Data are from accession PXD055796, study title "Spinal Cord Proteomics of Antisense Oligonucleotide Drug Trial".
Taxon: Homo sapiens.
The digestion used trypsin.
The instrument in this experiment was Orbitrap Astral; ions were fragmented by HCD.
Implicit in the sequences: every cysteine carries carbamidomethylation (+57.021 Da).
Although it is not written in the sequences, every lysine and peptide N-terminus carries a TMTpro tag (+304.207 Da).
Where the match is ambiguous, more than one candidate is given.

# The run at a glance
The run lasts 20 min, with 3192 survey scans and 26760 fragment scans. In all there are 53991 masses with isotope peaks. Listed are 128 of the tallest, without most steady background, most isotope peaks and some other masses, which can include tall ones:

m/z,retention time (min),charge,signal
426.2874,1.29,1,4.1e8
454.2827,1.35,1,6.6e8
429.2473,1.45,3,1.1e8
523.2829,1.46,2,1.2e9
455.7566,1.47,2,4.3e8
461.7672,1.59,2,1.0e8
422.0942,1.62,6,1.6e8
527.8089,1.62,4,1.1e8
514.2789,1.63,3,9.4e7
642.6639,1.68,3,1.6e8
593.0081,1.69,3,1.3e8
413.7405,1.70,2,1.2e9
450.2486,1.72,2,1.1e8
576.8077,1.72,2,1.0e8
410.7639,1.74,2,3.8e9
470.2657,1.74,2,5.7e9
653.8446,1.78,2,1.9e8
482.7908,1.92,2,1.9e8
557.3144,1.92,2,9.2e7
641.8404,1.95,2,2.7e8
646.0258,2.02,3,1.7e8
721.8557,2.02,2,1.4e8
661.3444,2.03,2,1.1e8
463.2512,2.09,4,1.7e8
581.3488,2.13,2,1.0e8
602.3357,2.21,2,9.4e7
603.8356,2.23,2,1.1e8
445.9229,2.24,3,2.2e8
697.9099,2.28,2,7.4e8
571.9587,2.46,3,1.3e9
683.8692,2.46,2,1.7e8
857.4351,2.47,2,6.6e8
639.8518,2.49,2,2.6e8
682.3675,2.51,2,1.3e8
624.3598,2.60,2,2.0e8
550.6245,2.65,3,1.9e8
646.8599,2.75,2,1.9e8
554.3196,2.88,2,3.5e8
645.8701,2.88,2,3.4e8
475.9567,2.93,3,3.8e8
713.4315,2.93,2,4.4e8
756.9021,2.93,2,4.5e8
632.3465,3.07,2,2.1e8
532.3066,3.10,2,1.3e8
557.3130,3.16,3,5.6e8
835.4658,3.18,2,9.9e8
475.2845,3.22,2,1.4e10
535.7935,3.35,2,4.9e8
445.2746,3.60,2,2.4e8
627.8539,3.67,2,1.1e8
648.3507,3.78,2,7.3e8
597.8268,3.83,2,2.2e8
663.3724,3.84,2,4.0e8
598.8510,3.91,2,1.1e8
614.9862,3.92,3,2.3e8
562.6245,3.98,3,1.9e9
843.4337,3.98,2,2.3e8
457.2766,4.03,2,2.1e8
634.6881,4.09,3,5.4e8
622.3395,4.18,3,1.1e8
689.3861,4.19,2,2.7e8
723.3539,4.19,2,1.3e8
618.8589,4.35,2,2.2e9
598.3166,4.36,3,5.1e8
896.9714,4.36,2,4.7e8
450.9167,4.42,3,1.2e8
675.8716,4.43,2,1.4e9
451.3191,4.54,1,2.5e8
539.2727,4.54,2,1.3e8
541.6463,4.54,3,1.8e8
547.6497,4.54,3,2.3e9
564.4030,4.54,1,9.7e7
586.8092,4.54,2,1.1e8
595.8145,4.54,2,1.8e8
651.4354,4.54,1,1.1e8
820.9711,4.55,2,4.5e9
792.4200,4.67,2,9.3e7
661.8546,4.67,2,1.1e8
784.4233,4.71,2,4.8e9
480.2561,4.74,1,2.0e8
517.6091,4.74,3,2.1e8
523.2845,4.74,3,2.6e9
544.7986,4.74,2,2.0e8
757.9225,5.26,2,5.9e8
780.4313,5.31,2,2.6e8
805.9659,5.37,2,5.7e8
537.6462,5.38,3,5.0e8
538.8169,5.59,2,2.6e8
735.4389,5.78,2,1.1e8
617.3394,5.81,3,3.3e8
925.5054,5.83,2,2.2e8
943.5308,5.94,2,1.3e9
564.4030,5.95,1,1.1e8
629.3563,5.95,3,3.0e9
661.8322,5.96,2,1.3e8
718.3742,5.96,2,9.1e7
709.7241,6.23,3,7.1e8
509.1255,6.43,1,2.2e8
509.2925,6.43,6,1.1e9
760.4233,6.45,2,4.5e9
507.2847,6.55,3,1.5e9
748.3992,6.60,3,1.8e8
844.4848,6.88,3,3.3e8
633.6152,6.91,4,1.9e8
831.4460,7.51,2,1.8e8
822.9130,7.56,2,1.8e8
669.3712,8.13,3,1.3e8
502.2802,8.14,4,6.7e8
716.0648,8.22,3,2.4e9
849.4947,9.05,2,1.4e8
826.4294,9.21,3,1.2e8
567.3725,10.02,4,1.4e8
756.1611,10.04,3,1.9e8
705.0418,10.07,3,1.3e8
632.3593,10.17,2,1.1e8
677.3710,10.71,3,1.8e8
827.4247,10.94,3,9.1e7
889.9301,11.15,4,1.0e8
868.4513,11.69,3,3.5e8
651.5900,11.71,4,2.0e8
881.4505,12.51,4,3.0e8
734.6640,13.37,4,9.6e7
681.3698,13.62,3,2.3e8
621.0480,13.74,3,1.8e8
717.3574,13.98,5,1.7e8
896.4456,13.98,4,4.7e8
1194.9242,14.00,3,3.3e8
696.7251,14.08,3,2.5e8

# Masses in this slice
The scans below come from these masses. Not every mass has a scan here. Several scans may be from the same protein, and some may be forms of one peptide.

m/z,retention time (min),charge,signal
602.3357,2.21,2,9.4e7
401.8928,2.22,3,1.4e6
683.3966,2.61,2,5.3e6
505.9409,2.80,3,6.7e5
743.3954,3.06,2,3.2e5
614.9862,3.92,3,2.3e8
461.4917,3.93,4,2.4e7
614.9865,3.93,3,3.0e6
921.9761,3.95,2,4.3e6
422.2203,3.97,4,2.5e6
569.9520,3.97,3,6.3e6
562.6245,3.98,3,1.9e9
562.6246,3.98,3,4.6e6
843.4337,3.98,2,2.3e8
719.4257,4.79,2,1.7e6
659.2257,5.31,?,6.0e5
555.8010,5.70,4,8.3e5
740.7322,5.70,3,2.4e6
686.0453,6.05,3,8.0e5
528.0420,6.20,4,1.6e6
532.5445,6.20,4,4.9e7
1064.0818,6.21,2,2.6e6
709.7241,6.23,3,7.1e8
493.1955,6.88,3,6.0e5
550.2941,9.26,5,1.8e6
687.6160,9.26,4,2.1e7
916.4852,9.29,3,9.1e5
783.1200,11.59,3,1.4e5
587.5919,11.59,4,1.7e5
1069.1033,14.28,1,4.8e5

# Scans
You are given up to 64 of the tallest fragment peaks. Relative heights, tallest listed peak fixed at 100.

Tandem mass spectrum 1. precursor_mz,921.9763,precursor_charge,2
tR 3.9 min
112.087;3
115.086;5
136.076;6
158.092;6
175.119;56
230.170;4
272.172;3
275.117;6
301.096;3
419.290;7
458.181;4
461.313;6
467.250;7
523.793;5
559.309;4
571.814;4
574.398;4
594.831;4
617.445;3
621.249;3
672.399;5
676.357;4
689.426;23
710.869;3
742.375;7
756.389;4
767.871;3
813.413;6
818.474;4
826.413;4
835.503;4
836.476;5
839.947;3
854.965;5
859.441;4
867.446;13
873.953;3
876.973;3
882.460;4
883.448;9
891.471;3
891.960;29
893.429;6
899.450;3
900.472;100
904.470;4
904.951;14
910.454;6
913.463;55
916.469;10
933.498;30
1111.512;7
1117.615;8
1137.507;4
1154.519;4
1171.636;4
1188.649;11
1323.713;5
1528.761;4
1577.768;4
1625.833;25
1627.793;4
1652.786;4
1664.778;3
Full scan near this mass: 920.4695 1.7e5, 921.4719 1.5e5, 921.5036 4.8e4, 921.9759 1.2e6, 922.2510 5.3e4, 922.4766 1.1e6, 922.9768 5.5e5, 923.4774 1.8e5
Peak annotations: {"175.12": "y1", "910.45": "y7", "1154.52": "y9", "461.31": "b1", "574.40": "b2", "689.43": "b3", "818.47": "b4", "933.50": "b5", "523.79": "b6++", "1117.62": "b7", "559.31": "b7++", "1188.65": "b8", "594.83": "b8++", "676.36": "b9++", "158.09": "y1-NH3", "893.43": "y7-NH3", "1137.51": "y9-NH3", "672.40": "b3-NH3", "916.47": "b5-NH3", "1171.64": "b8-NH3", "826.41": "b11-NH3++", "913.46": "precursor-NH3++", "112.09": "imm. R-NH3", "136.08": "imm. Y"}
Possible sequences:
* RLDEDLAAYCR(cit)R, probability 90%

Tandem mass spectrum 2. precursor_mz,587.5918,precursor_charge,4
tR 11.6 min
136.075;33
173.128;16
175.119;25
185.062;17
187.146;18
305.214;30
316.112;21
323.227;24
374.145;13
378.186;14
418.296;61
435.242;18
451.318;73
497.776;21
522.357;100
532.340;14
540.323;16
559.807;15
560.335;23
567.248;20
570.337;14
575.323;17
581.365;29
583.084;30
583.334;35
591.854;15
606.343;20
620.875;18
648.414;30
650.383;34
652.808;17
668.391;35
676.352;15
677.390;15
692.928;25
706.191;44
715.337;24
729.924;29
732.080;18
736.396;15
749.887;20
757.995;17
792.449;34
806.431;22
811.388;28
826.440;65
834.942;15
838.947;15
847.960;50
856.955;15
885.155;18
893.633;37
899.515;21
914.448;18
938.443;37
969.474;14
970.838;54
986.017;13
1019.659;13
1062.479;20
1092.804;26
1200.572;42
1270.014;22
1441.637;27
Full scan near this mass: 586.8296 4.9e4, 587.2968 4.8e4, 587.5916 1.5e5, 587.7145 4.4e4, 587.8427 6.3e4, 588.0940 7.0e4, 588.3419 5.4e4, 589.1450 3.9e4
Peak annotations: {"451.32": "y1", "522.36": "y2", "418.30": "b1", "581.37": "b2", "668.39": "b3", "583.33": "b8++", "749.89": "b10++", "806.43": "b11++", "856.96": "b12++", "650.38": "b3-H2O", "583.08": "precursor-H2O++++", "136.08": "imm. Y", "305.21": "intact tag"}
Possible sequences:
* LYSLGNGRWM(ox)LTLAK, probability 98%

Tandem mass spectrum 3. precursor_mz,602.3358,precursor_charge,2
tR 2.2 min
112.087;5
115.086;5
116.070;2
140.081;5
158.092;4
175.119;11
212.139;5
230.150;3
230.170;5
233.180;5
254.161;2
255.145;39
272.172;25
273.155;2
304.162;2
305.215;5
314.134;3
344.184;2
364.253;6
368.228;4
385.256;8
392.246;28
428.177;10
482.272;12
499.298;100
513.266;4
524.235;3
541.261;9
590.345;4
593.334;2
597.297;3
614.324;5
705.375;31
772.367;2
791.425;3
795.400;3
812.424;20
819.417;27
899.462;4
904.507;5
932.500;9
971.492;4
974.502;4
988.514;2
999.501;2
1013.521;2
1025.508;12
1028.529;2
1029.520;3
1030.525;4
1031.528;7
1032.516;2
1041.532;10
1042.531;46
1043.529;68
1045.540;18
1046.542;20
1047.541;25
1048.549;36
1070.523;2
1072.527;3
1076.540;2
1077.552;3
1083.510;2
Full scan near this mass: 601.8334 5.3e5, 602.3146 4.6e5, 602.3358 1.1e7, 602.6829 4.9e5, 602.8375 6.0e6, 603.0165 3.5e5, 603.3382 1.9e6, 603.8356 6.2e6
Peak annotations: {"175.12": "y1", "272.17": "y2", "385.26": "y3", "499.30": "y4", "614.32": "y5", "812.42": "y7", "392.25": "b1", "590.35": "b3", "705.38": "b4", "819.42": "b5", "932.50": "b6", "158.09": "y1-NH3", "254.16": "y2-H2O", "255.15": "y2-NH3", "368.23": "y3-NH3", "482.27": "y4-NH3", "597.30": "y5-NH3", "795.40": "y7-NH3", "364.25": "a1", "791.43": "a5", "904.51": "a6", "593.33": "precursor-H2O++", "314.13": "int PTD", "428.18": "int PTDN", "541.26": "int PTDNL", "112.09": "imm. R-NH3", "305.22": "intact tag"}
Possible sequences:
* SPTDNLPR, probability 99%

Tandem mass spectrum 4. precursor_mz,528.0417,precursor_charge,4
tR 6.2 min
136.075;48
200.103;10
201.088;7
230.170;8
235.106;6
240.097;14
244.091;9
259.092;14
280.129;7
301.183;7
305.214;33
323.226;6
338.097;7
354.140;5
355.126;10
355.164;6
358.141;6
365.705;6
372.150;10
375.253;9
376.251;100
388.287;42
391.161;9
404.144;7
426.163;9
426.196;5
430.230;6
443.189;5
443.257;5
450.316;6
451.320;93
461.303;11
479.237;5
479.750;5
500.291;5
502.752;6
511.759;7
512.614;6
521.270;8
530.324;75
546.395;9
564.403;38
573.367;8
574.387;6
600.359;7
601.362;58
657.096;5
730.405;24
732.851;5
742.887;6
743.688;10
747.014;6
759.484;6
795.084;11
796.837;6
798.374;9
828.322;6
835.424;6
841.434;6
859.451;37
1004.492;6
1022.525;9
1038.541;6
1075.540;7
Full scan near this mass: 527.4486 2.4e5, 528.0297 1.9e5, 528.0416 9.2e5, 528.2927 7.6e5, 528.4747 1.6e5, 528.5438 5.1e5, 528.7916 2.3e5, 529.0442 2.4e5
Peak annotations: no ion series assigned
Possible sequences: unassigned

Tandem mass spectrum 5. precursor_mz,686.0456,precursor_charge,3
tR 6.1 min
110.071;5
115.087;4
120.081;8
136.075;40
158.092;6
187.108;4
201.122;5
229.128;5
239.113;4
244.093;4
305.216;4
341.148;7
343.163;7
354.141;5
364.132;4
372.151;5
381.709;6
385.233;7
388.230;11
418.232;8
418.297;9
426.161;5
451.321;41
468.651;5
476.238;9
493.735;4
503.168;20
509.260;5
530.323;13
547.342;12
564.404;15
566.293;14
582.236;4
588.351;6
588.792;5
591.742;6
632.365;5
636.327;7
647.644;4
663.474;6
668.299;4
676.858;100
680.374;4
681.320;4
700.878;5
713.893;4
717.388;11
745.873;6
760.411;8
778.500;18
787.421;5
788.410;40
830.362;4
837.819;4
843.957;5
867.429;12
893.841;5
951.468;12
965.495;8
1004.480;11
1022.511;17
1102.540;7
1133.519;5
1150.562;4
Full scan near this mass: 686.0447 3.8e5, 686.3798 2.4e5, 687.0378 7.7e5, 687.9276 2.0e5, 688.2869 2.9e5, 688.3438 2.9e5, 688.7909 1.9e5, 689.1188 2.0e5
Peak annotations: {"451.32": "y1", "564.40": "y2", "663.47": "y3", "778.50": "y4", "530.32": "b3", "788.41": "b5", "951.47": "b6", "1022.51": "b7", "1150.56": "b8", "760.41": "a5", "680.37": "precursor-NH3+++", "343.16": "int QDV", "372.15": "int QQD", "136.08": "imm. Y", "305.22": "intact tag"}
Possible sequences:
* PGAEEYAQQDVLK, probability 99%

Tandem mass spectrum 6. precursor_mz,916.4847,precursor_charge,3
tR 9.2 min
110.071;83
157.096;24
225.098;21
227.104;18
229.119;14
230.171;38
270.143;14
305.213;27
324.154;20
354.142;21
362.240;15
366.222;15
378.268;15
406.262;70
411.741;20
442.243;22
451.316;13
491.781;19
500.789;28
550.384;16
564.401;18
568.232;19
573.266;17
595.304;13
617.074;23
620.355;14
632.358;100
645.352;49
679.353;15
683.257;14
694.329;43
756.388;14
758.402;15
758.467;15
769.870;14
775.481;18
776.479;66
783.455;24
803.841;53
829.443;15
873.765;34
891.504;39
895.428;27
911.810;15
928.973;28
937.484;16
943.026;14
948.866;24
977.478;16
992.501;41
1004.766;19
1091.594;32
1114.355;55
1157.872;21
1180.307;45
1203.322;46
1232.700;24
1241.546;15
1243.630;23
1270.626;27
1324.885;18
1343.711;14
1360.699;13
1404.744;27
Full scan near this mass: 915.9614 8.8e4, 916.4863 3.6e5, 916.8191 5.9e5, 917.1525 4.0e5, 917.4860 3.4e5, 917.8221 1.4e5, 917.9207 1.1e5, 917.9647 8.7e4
Peak annotations: {"451.32": "y1", "550.38": "y2", "776.48": "y4", "891.50": "y5", "1343.71": "y9", "406.26": "b1", "632.36": "b3", "992.50": "b6", "1091.59": "b7", "1404.74": "b10", "928.97": "b14++", "758.47": "y4-H2O", "977.48": "b15-H2O++", "378.27": "a1", "354.14": "int SHE", "110.07": "imm. H", "305.21": "intact tag"}
Possible sequences:
* TPEVTCVVVDVSHEDPEVK, probability 99%

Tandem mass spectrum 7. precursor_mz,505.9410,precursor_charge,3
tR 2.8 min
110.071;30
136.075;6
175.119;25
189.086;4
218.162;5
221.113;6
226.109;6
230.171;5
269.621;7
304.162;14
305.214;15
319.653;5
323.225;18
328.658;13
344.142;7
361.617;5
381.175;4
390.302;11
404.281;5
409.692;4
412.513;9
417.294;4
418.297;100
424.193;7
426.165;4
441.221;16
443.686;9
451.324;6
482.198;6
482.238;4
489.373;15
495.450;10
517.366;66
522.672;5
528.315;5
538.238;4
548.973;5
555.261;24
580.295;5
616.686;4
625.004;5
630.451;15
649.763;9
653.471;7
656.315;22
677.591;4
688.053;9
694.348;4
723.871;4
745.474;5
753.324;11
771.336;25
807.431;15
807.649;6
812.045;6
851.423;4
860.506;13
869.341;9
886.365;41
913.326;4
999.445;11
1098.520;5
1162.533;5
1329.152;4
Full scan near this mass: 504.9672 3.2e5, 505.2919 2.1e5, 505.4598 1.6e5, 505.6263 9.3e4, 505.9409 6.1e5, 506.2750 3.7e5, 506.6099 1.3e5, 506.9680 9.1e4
Peak annotations: {"175.12": "y1", "304.16": "y2", "441.22": "y3", "221.11": "y3++", "555.26": "y4", "656.32": "y5", "328.66": "y5++", "771.34": "y6", "886.37": "y7", "443.69": "y7++", "999.45": "y8", "1098.52": "y9", "418.30": "b1", "517.37": "b2", "630.45": "b3", "745.47": "b4", "860.51": "b5", "424.19": "y3-NH3", "538.24": "y4-NH3", "269.62": "y4-NH3++", "319.65": "y5-H2O++", "753.32": "y6-H2O", "869.34": "y7-NH3", "390.30": "a1", "489.37": "a2", "344.14": "int LDD", "482.20": "int TNHE", "110.07": "imm. H", "305.21": "intact tag"}
Possible sequences:
* LVLDDTNHER, probability 99%

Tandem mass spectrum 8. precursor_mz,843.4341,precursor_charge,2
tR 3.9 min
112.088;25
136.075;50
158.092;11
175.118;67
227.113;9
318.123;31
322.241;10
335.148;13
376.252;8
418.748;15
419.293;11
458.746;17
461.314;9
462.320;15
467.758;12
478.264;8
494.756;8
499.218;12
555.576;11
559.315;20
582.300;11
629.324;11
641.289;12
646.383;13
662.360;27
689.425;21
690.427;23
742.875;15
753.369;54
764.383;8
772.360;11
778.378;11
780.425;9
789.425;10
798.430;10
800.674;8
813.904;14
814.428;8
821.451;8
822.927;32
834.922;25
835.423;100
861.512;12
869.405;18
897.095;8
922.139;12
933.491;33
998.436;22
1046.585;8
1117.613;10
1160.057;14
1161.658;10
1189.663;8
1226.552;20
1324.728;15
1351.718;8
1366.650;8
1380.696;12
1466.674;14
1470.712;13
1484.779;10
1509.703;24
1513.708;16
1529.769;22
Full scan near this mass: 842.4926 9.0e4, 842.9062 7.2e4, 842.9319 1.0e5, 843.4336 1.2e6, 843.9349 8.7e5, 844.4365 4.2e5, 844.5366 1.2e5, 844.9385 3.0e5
Against scan 1, this peptide measures about 157.08 Da lighter. Shared peaks include scan 1's b1, b3, b5, b7, b7++ and y1. Shifted by that mass: scan 1's y7 to 753.37 (y6 here).
Peak annotations: {"175.12": "y1", "335.15": "y2", "753.37": "y6", "499.22": "y8++", "461.31": "b1", "689.43": "b3", "933.49": "b5", "1046.59": "b6", "1117.61": "b7", "559.32": "b7++", "1351.72": "b9", "158.09": "y1-NH3", "318.12": "y2-NH3", "834.92": "precursor-NH3++", "112.09": "imm. R-NH3", "136.08": "imm. Y"}
Possible sequences:
* RLDEDLAAYCR, probability 99%

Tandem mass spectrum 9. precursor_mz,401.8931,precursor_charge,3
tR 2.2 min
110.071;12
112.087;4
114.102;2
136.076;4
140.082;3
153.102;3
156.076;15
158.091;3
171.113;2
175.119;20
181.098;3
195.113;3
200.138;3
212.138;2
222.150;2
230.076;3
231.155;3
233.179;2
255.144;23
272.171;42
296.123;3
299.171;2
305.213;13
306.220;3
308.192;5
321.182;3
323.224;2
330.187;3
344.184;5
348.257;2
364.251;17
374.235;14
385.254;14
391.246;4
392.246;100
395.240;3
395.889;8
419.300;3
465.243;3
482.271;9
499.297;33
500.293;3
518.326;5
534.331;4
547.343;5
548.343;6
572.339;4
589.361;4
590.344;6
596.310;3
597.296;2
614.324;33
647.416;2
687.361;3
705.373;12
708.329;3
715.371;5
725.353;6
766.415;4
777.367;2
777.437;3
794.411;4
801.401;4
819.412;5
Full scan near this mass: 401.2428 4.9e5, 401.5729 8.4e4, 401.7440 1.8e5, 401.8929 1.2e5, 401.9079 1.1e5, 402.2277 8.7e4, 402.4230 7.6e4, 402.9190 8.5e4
Same neutral mass as scan 3, at another charge and at about the same time. Recurring here: that scan's b3, b4, b5, y1, y2, y3, y4 and y5.
Peak annotations: {"175.12": "y1", "272.17": "y2", "385.25": "y3", "499.30": "y4", "614.32": "y5", "715.37": "y6", "392.25": "b1", "590.34": "b3", "705.37": "b4", "819.41": "b5", "158.09": "y1-NH3", "255.14": "y2-NH3", "482.27": "y4-NH3", "596.31": "y5-H2O", "597.30": "y5-NH3", "794.41": "y7-H2O", "572.34": "b3-H2O", "687.36": "b4-H2O", "801.40": "b5-H2O", "364.25": "a1", "395.89": "precursor-H2O+++", "230.08": "int DN", "112.09": "imm. R-NH3", "305.21": "intact tag"}
Possible sequences:
* SPTDNLPR, probability 99%

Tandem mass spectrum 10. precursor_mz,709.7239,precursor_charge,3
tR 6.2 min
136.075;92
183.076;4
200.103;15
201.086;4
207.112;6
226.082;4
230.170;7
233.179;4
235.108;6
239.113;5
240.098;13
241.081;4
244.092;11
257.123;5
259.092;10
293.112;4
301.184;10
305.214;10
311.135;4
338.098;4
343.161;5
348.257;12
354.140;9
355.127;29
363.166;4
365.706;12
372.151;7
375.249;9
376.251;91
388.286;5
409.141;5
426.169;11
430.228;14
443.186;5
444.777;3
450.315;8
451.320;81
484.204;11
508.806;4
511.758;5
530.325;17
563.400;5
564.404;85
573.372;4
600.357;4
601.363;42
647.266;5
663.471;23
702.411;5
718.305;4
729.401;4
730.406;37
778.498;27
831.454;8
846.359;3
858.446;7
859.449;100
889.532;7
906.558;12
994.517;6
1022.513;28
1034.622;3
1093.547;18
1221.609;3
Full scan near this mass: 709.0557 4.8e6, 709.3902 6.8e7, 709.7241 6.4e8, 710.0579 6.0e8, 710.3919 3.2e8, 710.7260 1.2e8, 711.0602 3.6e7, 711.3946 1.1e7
Relative to scan 5, the neutral mass is about 71.03 Da heavier. Recurring here: that scan's y1, y2, y3 and y4. Moved by the same mass: that scan's b3 to 601.36 (b4 here), b5 to 859.45 (b6 here), b6 to 1022.51 (b7 here), b7 to 1093.55 (b8 here), b8 to 1221.61 (b9 here).
Peak annotations: {"451.32": "y1", "564.40": "y2", "663.47": "y3", "778.50": "y4", "906.56": "y5", "1034.62": "y6", "376.25": "b1", "530.33": "b3", "601.36": "b4", "730.41": "b5", "859.45": "b6", "1022.51": "b7", "1093.55": "b8", "1221.61": "b9", "889.53": "y5-NH3", "444.78": "y5-H2O++", "508.81": "y6-H2O++", "348.26": "a1", "573.37": "a4", "702.41": "a5", "831.45": "a6", "994.52": "a7", "183.08": "int AE-H2O", "200.10": "int AQ", "201.09": "int AE", "207.11": "int YA-CO", "235.11": "int YA", "241.08": "int EE-H2O", "244.09": "int QD", "257.12": "int QQ", "259.09": "int EE", "293.11": "int EY", "343.16": "int QDV", "363.17": "int YAQ", "372.15": "int QQD", "443.19": "int AQQD", "484.20": "int PGAEE", "647.27": "int PGAEEY", "136.08": "imm. Y", "305.21": "intact tag"}
Possible sequences:
* APGAEEYAQQDVLK, probability 99%

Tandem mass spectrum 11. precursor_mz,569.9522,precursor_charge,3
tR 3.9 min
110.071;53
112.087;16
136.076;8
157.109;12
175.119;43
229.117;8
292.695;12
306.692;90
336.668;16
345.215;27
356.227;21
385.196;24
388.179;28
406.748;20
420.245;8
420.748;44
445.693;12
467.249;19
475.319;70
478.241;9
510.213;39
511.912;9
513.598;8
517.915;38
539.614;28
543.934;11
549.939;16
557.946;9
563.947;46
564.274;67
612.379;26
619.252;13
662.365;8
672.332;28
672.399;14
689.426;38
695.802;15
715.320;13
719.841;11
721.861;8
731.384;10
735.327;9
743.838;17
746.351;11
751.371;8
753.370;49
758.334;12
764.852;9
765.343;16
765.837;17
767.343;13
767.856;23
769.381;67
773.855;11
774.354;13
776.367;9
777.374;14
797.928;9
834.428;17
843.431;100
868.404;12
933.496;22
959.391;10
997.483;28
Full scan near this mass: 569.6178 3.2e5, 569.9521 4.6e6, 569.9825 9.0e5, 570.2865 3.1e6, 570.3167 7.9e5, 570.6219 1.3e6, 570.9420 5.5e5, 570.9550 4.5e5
Peak annotations: no ion series assigned
Possible sequences: no reliable match

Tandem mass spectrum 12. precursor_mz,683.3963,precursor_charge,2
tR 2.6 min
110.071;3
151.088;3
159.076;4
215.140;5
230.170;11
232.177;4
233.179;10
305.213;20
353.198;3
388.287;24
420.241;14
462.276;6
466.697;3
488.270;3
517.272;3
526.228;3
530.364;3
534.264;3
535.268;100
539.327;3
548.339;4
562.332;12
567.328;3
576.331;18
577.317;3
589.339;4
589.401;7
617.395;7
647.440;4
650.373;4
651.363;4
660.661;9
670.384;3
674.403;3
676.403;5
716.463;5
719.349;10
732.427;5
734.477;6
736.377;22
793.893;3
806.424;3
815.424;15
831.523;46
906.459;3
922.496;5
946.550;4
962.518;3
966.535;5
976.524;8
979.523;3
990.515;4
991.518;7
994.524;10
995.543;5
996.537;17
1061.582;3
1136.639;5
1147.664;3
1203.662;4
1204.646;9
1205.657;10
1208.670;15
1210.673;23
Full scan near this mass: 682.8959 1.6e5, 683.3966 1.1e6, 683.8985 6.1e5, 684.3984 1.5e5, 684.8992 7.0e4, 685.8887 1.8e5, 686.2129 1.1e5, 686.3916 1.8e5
Peak annotations: {"215.14": "y2", "647.44": "y3", "734.48": "y4", "831.52": "y5", "946.55": "y6", "420.24": "b1", "535.27": "b2", "719.35": "b4", "576.33": "b5++", "716.46": "y4-H2O", "567.33": "b5-H2O++", "617.40": "int PSK", "305.21": "intact tag"}
Possible sequences:
* DDPSKPV, probability 95%

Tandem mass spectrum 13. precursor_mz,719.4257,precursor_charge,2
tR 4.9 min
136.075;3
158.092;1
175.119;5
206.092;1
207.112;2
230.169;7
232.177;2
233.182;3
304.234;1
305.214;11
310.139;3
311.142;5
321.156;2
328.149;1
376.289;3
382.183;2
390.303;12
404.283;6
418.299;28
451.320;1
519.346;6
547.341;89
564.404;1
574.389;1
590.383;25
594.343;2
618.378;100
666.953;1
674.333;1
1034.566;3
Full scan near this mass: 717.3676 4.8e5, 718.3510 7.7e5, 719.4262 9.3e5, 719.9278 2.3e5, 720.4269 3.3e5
Peak annotations: {"451.32": "y1", "564.40": "y2", "1034.57": "y6", "404.28": "b1", "376.29": "a1", "305.21": "intact tag"}
Possible sequences:
* VGHM(ox)ELK, probability 30%
* VPEEDLK, probability 30%
More than one sequence is compatible with the scan.

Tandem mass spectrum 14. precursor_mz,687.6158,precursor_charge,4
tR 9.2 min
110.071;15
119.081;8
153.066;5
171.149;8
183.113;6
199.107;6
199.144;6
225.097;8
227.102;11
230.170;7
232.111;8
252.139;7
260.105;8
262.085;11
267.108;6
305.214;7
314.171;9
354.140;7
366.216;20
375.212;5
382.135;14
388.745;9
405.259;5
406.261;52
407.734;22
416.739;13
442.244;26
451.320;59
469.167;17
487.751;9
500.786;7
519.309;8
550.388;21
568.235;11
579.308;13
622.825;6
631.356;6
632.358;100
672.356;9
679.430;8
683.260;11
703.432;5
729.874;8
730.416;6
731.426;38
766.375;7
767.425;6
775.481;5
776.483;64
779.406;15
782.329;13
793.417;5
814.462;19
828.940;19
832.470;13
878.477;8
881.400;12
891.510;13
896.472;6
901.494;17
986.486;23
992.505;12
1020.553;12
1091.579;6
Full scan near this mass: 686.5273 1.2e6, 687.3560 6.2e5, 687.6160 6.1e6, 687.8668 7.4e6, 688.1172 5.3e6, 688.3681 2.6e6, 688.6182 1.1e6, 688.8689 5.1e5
Same neutral mass as scan 6, in a different charge state and at about the same time. The peaks in common include that scan's b1, b3, b6, b7, y1, y2, y4 and y5.
Peak annotations: {"451.32": "y1", "550.39": "y2", "679.43": "y3", "776.48": "y4", "388.75": "y4++", "891.51": "y5", "1020.55": "y6", "579.31": "y7++", "622.83": "y8++", "672.36": "y9++", "729.87": "y10++", "779.41": "y11++", "828.94": "y12++", "878.48": "y13++", "406.26": "b1", "632.36": "b3", "731.43": "b4", "832.47": "b5", "992.51": "b6", "1091.58": "b7", "986.49": "b15++", "814.46": "b5-H2O", "703.43": "a4", "171.15": "int VV-CO", "199.11": "int PE-CO", "199.14": "int VV", "225.10": "int SH", "227.10": "int PE", "232.11": "int CV-CO", "260.11": "int CV", "262.09": "int TC", "267.11": "int HE", "314.17": "int VVD", "354.14": "int SHE", "382.14": "int HED", "469.17": "int SHED", "110.07": "imm. H", "305.21": "intact tag"}
Possible sequences:
* TPEVTCVVVDVSHEDPEVK, probability 99%

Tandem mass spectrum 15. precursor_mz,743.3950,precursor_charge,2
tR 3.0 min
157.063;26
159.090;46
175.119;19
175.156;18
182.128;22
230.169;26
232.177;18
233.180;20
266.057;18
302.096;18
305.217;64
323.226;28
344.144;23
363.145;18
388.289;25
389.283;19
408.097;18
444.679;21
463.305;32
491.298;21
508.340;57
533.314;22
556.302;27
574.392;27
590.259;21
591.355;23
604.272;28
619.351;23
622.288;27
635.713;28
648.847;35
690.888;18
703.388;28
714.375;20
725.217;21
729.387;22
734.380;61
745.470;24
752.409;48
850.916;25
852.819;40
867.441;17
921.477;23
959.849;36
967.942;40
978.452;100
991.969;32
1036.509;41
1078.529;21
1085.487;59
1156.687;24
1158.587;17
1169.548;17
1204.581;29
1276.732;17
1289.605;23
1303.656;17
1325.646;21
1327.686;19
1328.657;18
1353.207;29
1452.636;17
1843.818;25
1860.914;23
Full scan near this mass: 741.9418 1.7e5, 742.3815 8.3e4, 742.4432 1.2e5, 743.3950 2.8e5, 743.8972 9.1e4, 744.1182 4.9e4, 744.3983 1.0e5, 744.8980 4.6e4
Peak annotations: {"508.34": "y2", "752.41": "y4", "867.44": "y5", "491.30": "b1", "619.35": "b2", "734.38": "b3", "978.45": "b5", "463.31": "a1", "591.36": "a2", "159.09": "imm. W", "305.22": "intact tag"}
Possible sequences:
* WQDEDGK, probability 85%

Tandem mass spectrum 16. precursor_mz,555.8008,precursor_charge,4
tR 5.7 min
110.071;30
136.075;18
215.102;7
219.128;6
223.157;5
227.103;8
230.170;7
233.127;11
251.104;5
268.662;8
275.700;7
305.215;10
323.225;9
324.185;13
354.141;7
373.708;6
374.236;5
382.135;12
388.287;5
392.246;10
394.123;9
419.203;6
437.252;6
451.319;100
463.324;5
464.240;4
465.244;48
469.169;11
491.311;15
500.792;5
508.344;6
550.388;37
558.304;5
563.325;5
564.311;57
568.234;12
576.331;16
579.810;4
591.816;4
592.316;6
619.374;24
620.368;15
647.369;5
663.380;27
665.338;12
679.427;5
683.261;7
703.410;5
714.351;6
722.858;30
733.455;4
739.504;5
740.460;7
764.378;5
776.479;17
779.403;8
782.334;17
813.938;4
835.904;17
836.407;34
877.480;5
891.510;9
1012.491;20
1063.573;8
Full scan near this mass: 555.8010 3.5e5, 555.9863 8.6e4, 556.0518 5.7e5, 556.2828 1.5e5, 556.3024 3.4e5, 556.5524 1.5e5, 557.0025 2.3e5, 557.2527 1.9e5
Against scan 6, the neutral mass is about 527.26 Da lighter. Recurring here: that scan's y1, y2, y4 and y5. Shifted by that mass, divided by the ion's charge: that scan's b6 to 465.24 (b1 here), b10 to 877.48 (b5 here), b14++ to 665.34 (b9++ here).
Peak annotations: {"451.32": "y1", "550.39": "y2", "275.70": "y2++", "679.43": "y3", "776.48": "y4", "891.51": "y5", "779.40": "y11++", "465.24": "b1", "564.31": "b2", "663.38": "b3", "877.48": "b5", "1063.57": "b7", "665.34": "b9++", "722.86": "b10++", "835.90": "b12++", "591.82": "b8-H2O++", "437.25": "a1", "215.10": "int VD", "227.10": "int PE", "354.14": "int SHE", "382.14": "int HED", "469.17": "int SHED", "110.07": "imm. H", "305.22": "intact tag", "592.32": "b8-H2O++ iso1"}
Possible sequences:
* CVVVDVSHEDPEVK, probability 99%

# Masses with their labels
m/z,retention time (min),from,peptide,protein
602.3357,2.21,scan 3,SPTDNLPR,CNP
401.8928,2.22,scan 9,SPTDNLPR,CNP
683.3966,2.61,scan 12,DDPSKPV,RPL3
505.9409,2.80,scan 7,LVLDDTNHER,CNP
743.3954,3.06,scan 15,WQDEDGK,RPL3
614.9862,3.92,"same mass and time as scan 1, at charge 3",RLDEDLAAYCR(cit)R,CNP
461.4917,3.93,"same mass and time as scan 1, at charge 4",RLDEDLAAYCR(cit)R,CNP
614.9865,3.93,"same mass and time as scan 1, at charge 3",RLDEDLAAYCR(cit)R,CNP
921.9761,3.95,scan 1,RLDEDLAAYCR(cit)R,CNP
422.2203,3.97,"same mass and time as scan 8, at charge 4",RLDEDLAAYCR,CNP
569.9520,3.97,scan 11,unassigned,-
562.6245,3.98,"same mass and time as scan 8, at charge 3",RLDEDLAAYCR,CNP
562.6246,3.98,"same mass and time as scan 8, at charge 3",RLDEDLAAYCR,CNP
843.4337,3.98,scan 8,RLDEDLAAYCR,CNP
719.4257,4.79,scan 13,VGHM(ox)ELK (only a guess),-
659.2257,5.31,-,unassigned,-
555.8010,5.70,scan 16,CVVVDVSHEDPEVK,Immunoglobulin gamma-1 heavy chain (P0DOX5) (or a close relative)
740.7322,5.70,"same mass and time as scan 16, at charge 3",CVVVDVSHEDPEVK,Immunoglobulin gamma-1 heavy chain (P0DOX5) (or a close relative)
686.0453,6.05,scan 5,PGAEEYAQQDVLK,CNP
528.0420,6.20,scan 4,unassigned,-
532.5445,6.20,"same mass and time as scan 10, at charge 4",APGAEEYAQQDVLK,CNP
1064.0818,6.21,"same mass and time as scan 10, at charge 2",APGAEEYAQQDVLK,CNP
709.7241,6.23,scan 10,APGAEEYAQQDVLK,CNP
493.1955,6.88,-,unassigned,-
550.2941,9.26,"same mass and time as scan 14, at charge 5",TPEVTCVVVDVSHEDPEVK,Immunoglobulin gamma-1 heavy chain (P0DOX5) (or a close relative)
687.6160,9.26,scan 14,TPEVTCVVVDVSHEDPEVK,Immunoglobulin gamma-1 heavy chain (P0DOX5) (or a close relative)
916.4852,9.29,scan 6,TPEVTCVVVDVSHEDPEVK,Immunoglobulin gamma-1 heavy chain (P0DOX5) (or a close relative)
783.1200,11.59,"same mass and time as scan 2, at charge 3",LYSLGNGRWM(ox)LTLAK,CNP
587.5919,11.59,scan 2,LYSLGNGRWM(ox)LTLAK,CNP
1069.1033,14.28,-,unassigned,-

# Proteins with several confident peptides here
- Scans 1, 2, 3, 5, 7, 8, 9 and 10: 7 peptides of 2',3'-cyclic-nucleotide 3'-phosphodiesterase (CNP, P09543). These scans cover residues 102-113, 119-128, 262-275, 318-325 and 372-386 of its 421 residues.
- Scans 6, 14 and 16: 2 peptides of Immunoglobulin gamma-1 heavy chain (P0DOX5). These scans cover residues 258-276 of its 449 residues. Each could also come from a close relative.
- Scans 12 and 15: 2 peptides of Large ribosomal subunit protein uL3 (RPL3, P39023). These scans cover residues 35-41 and 137-143 of its 403 residues.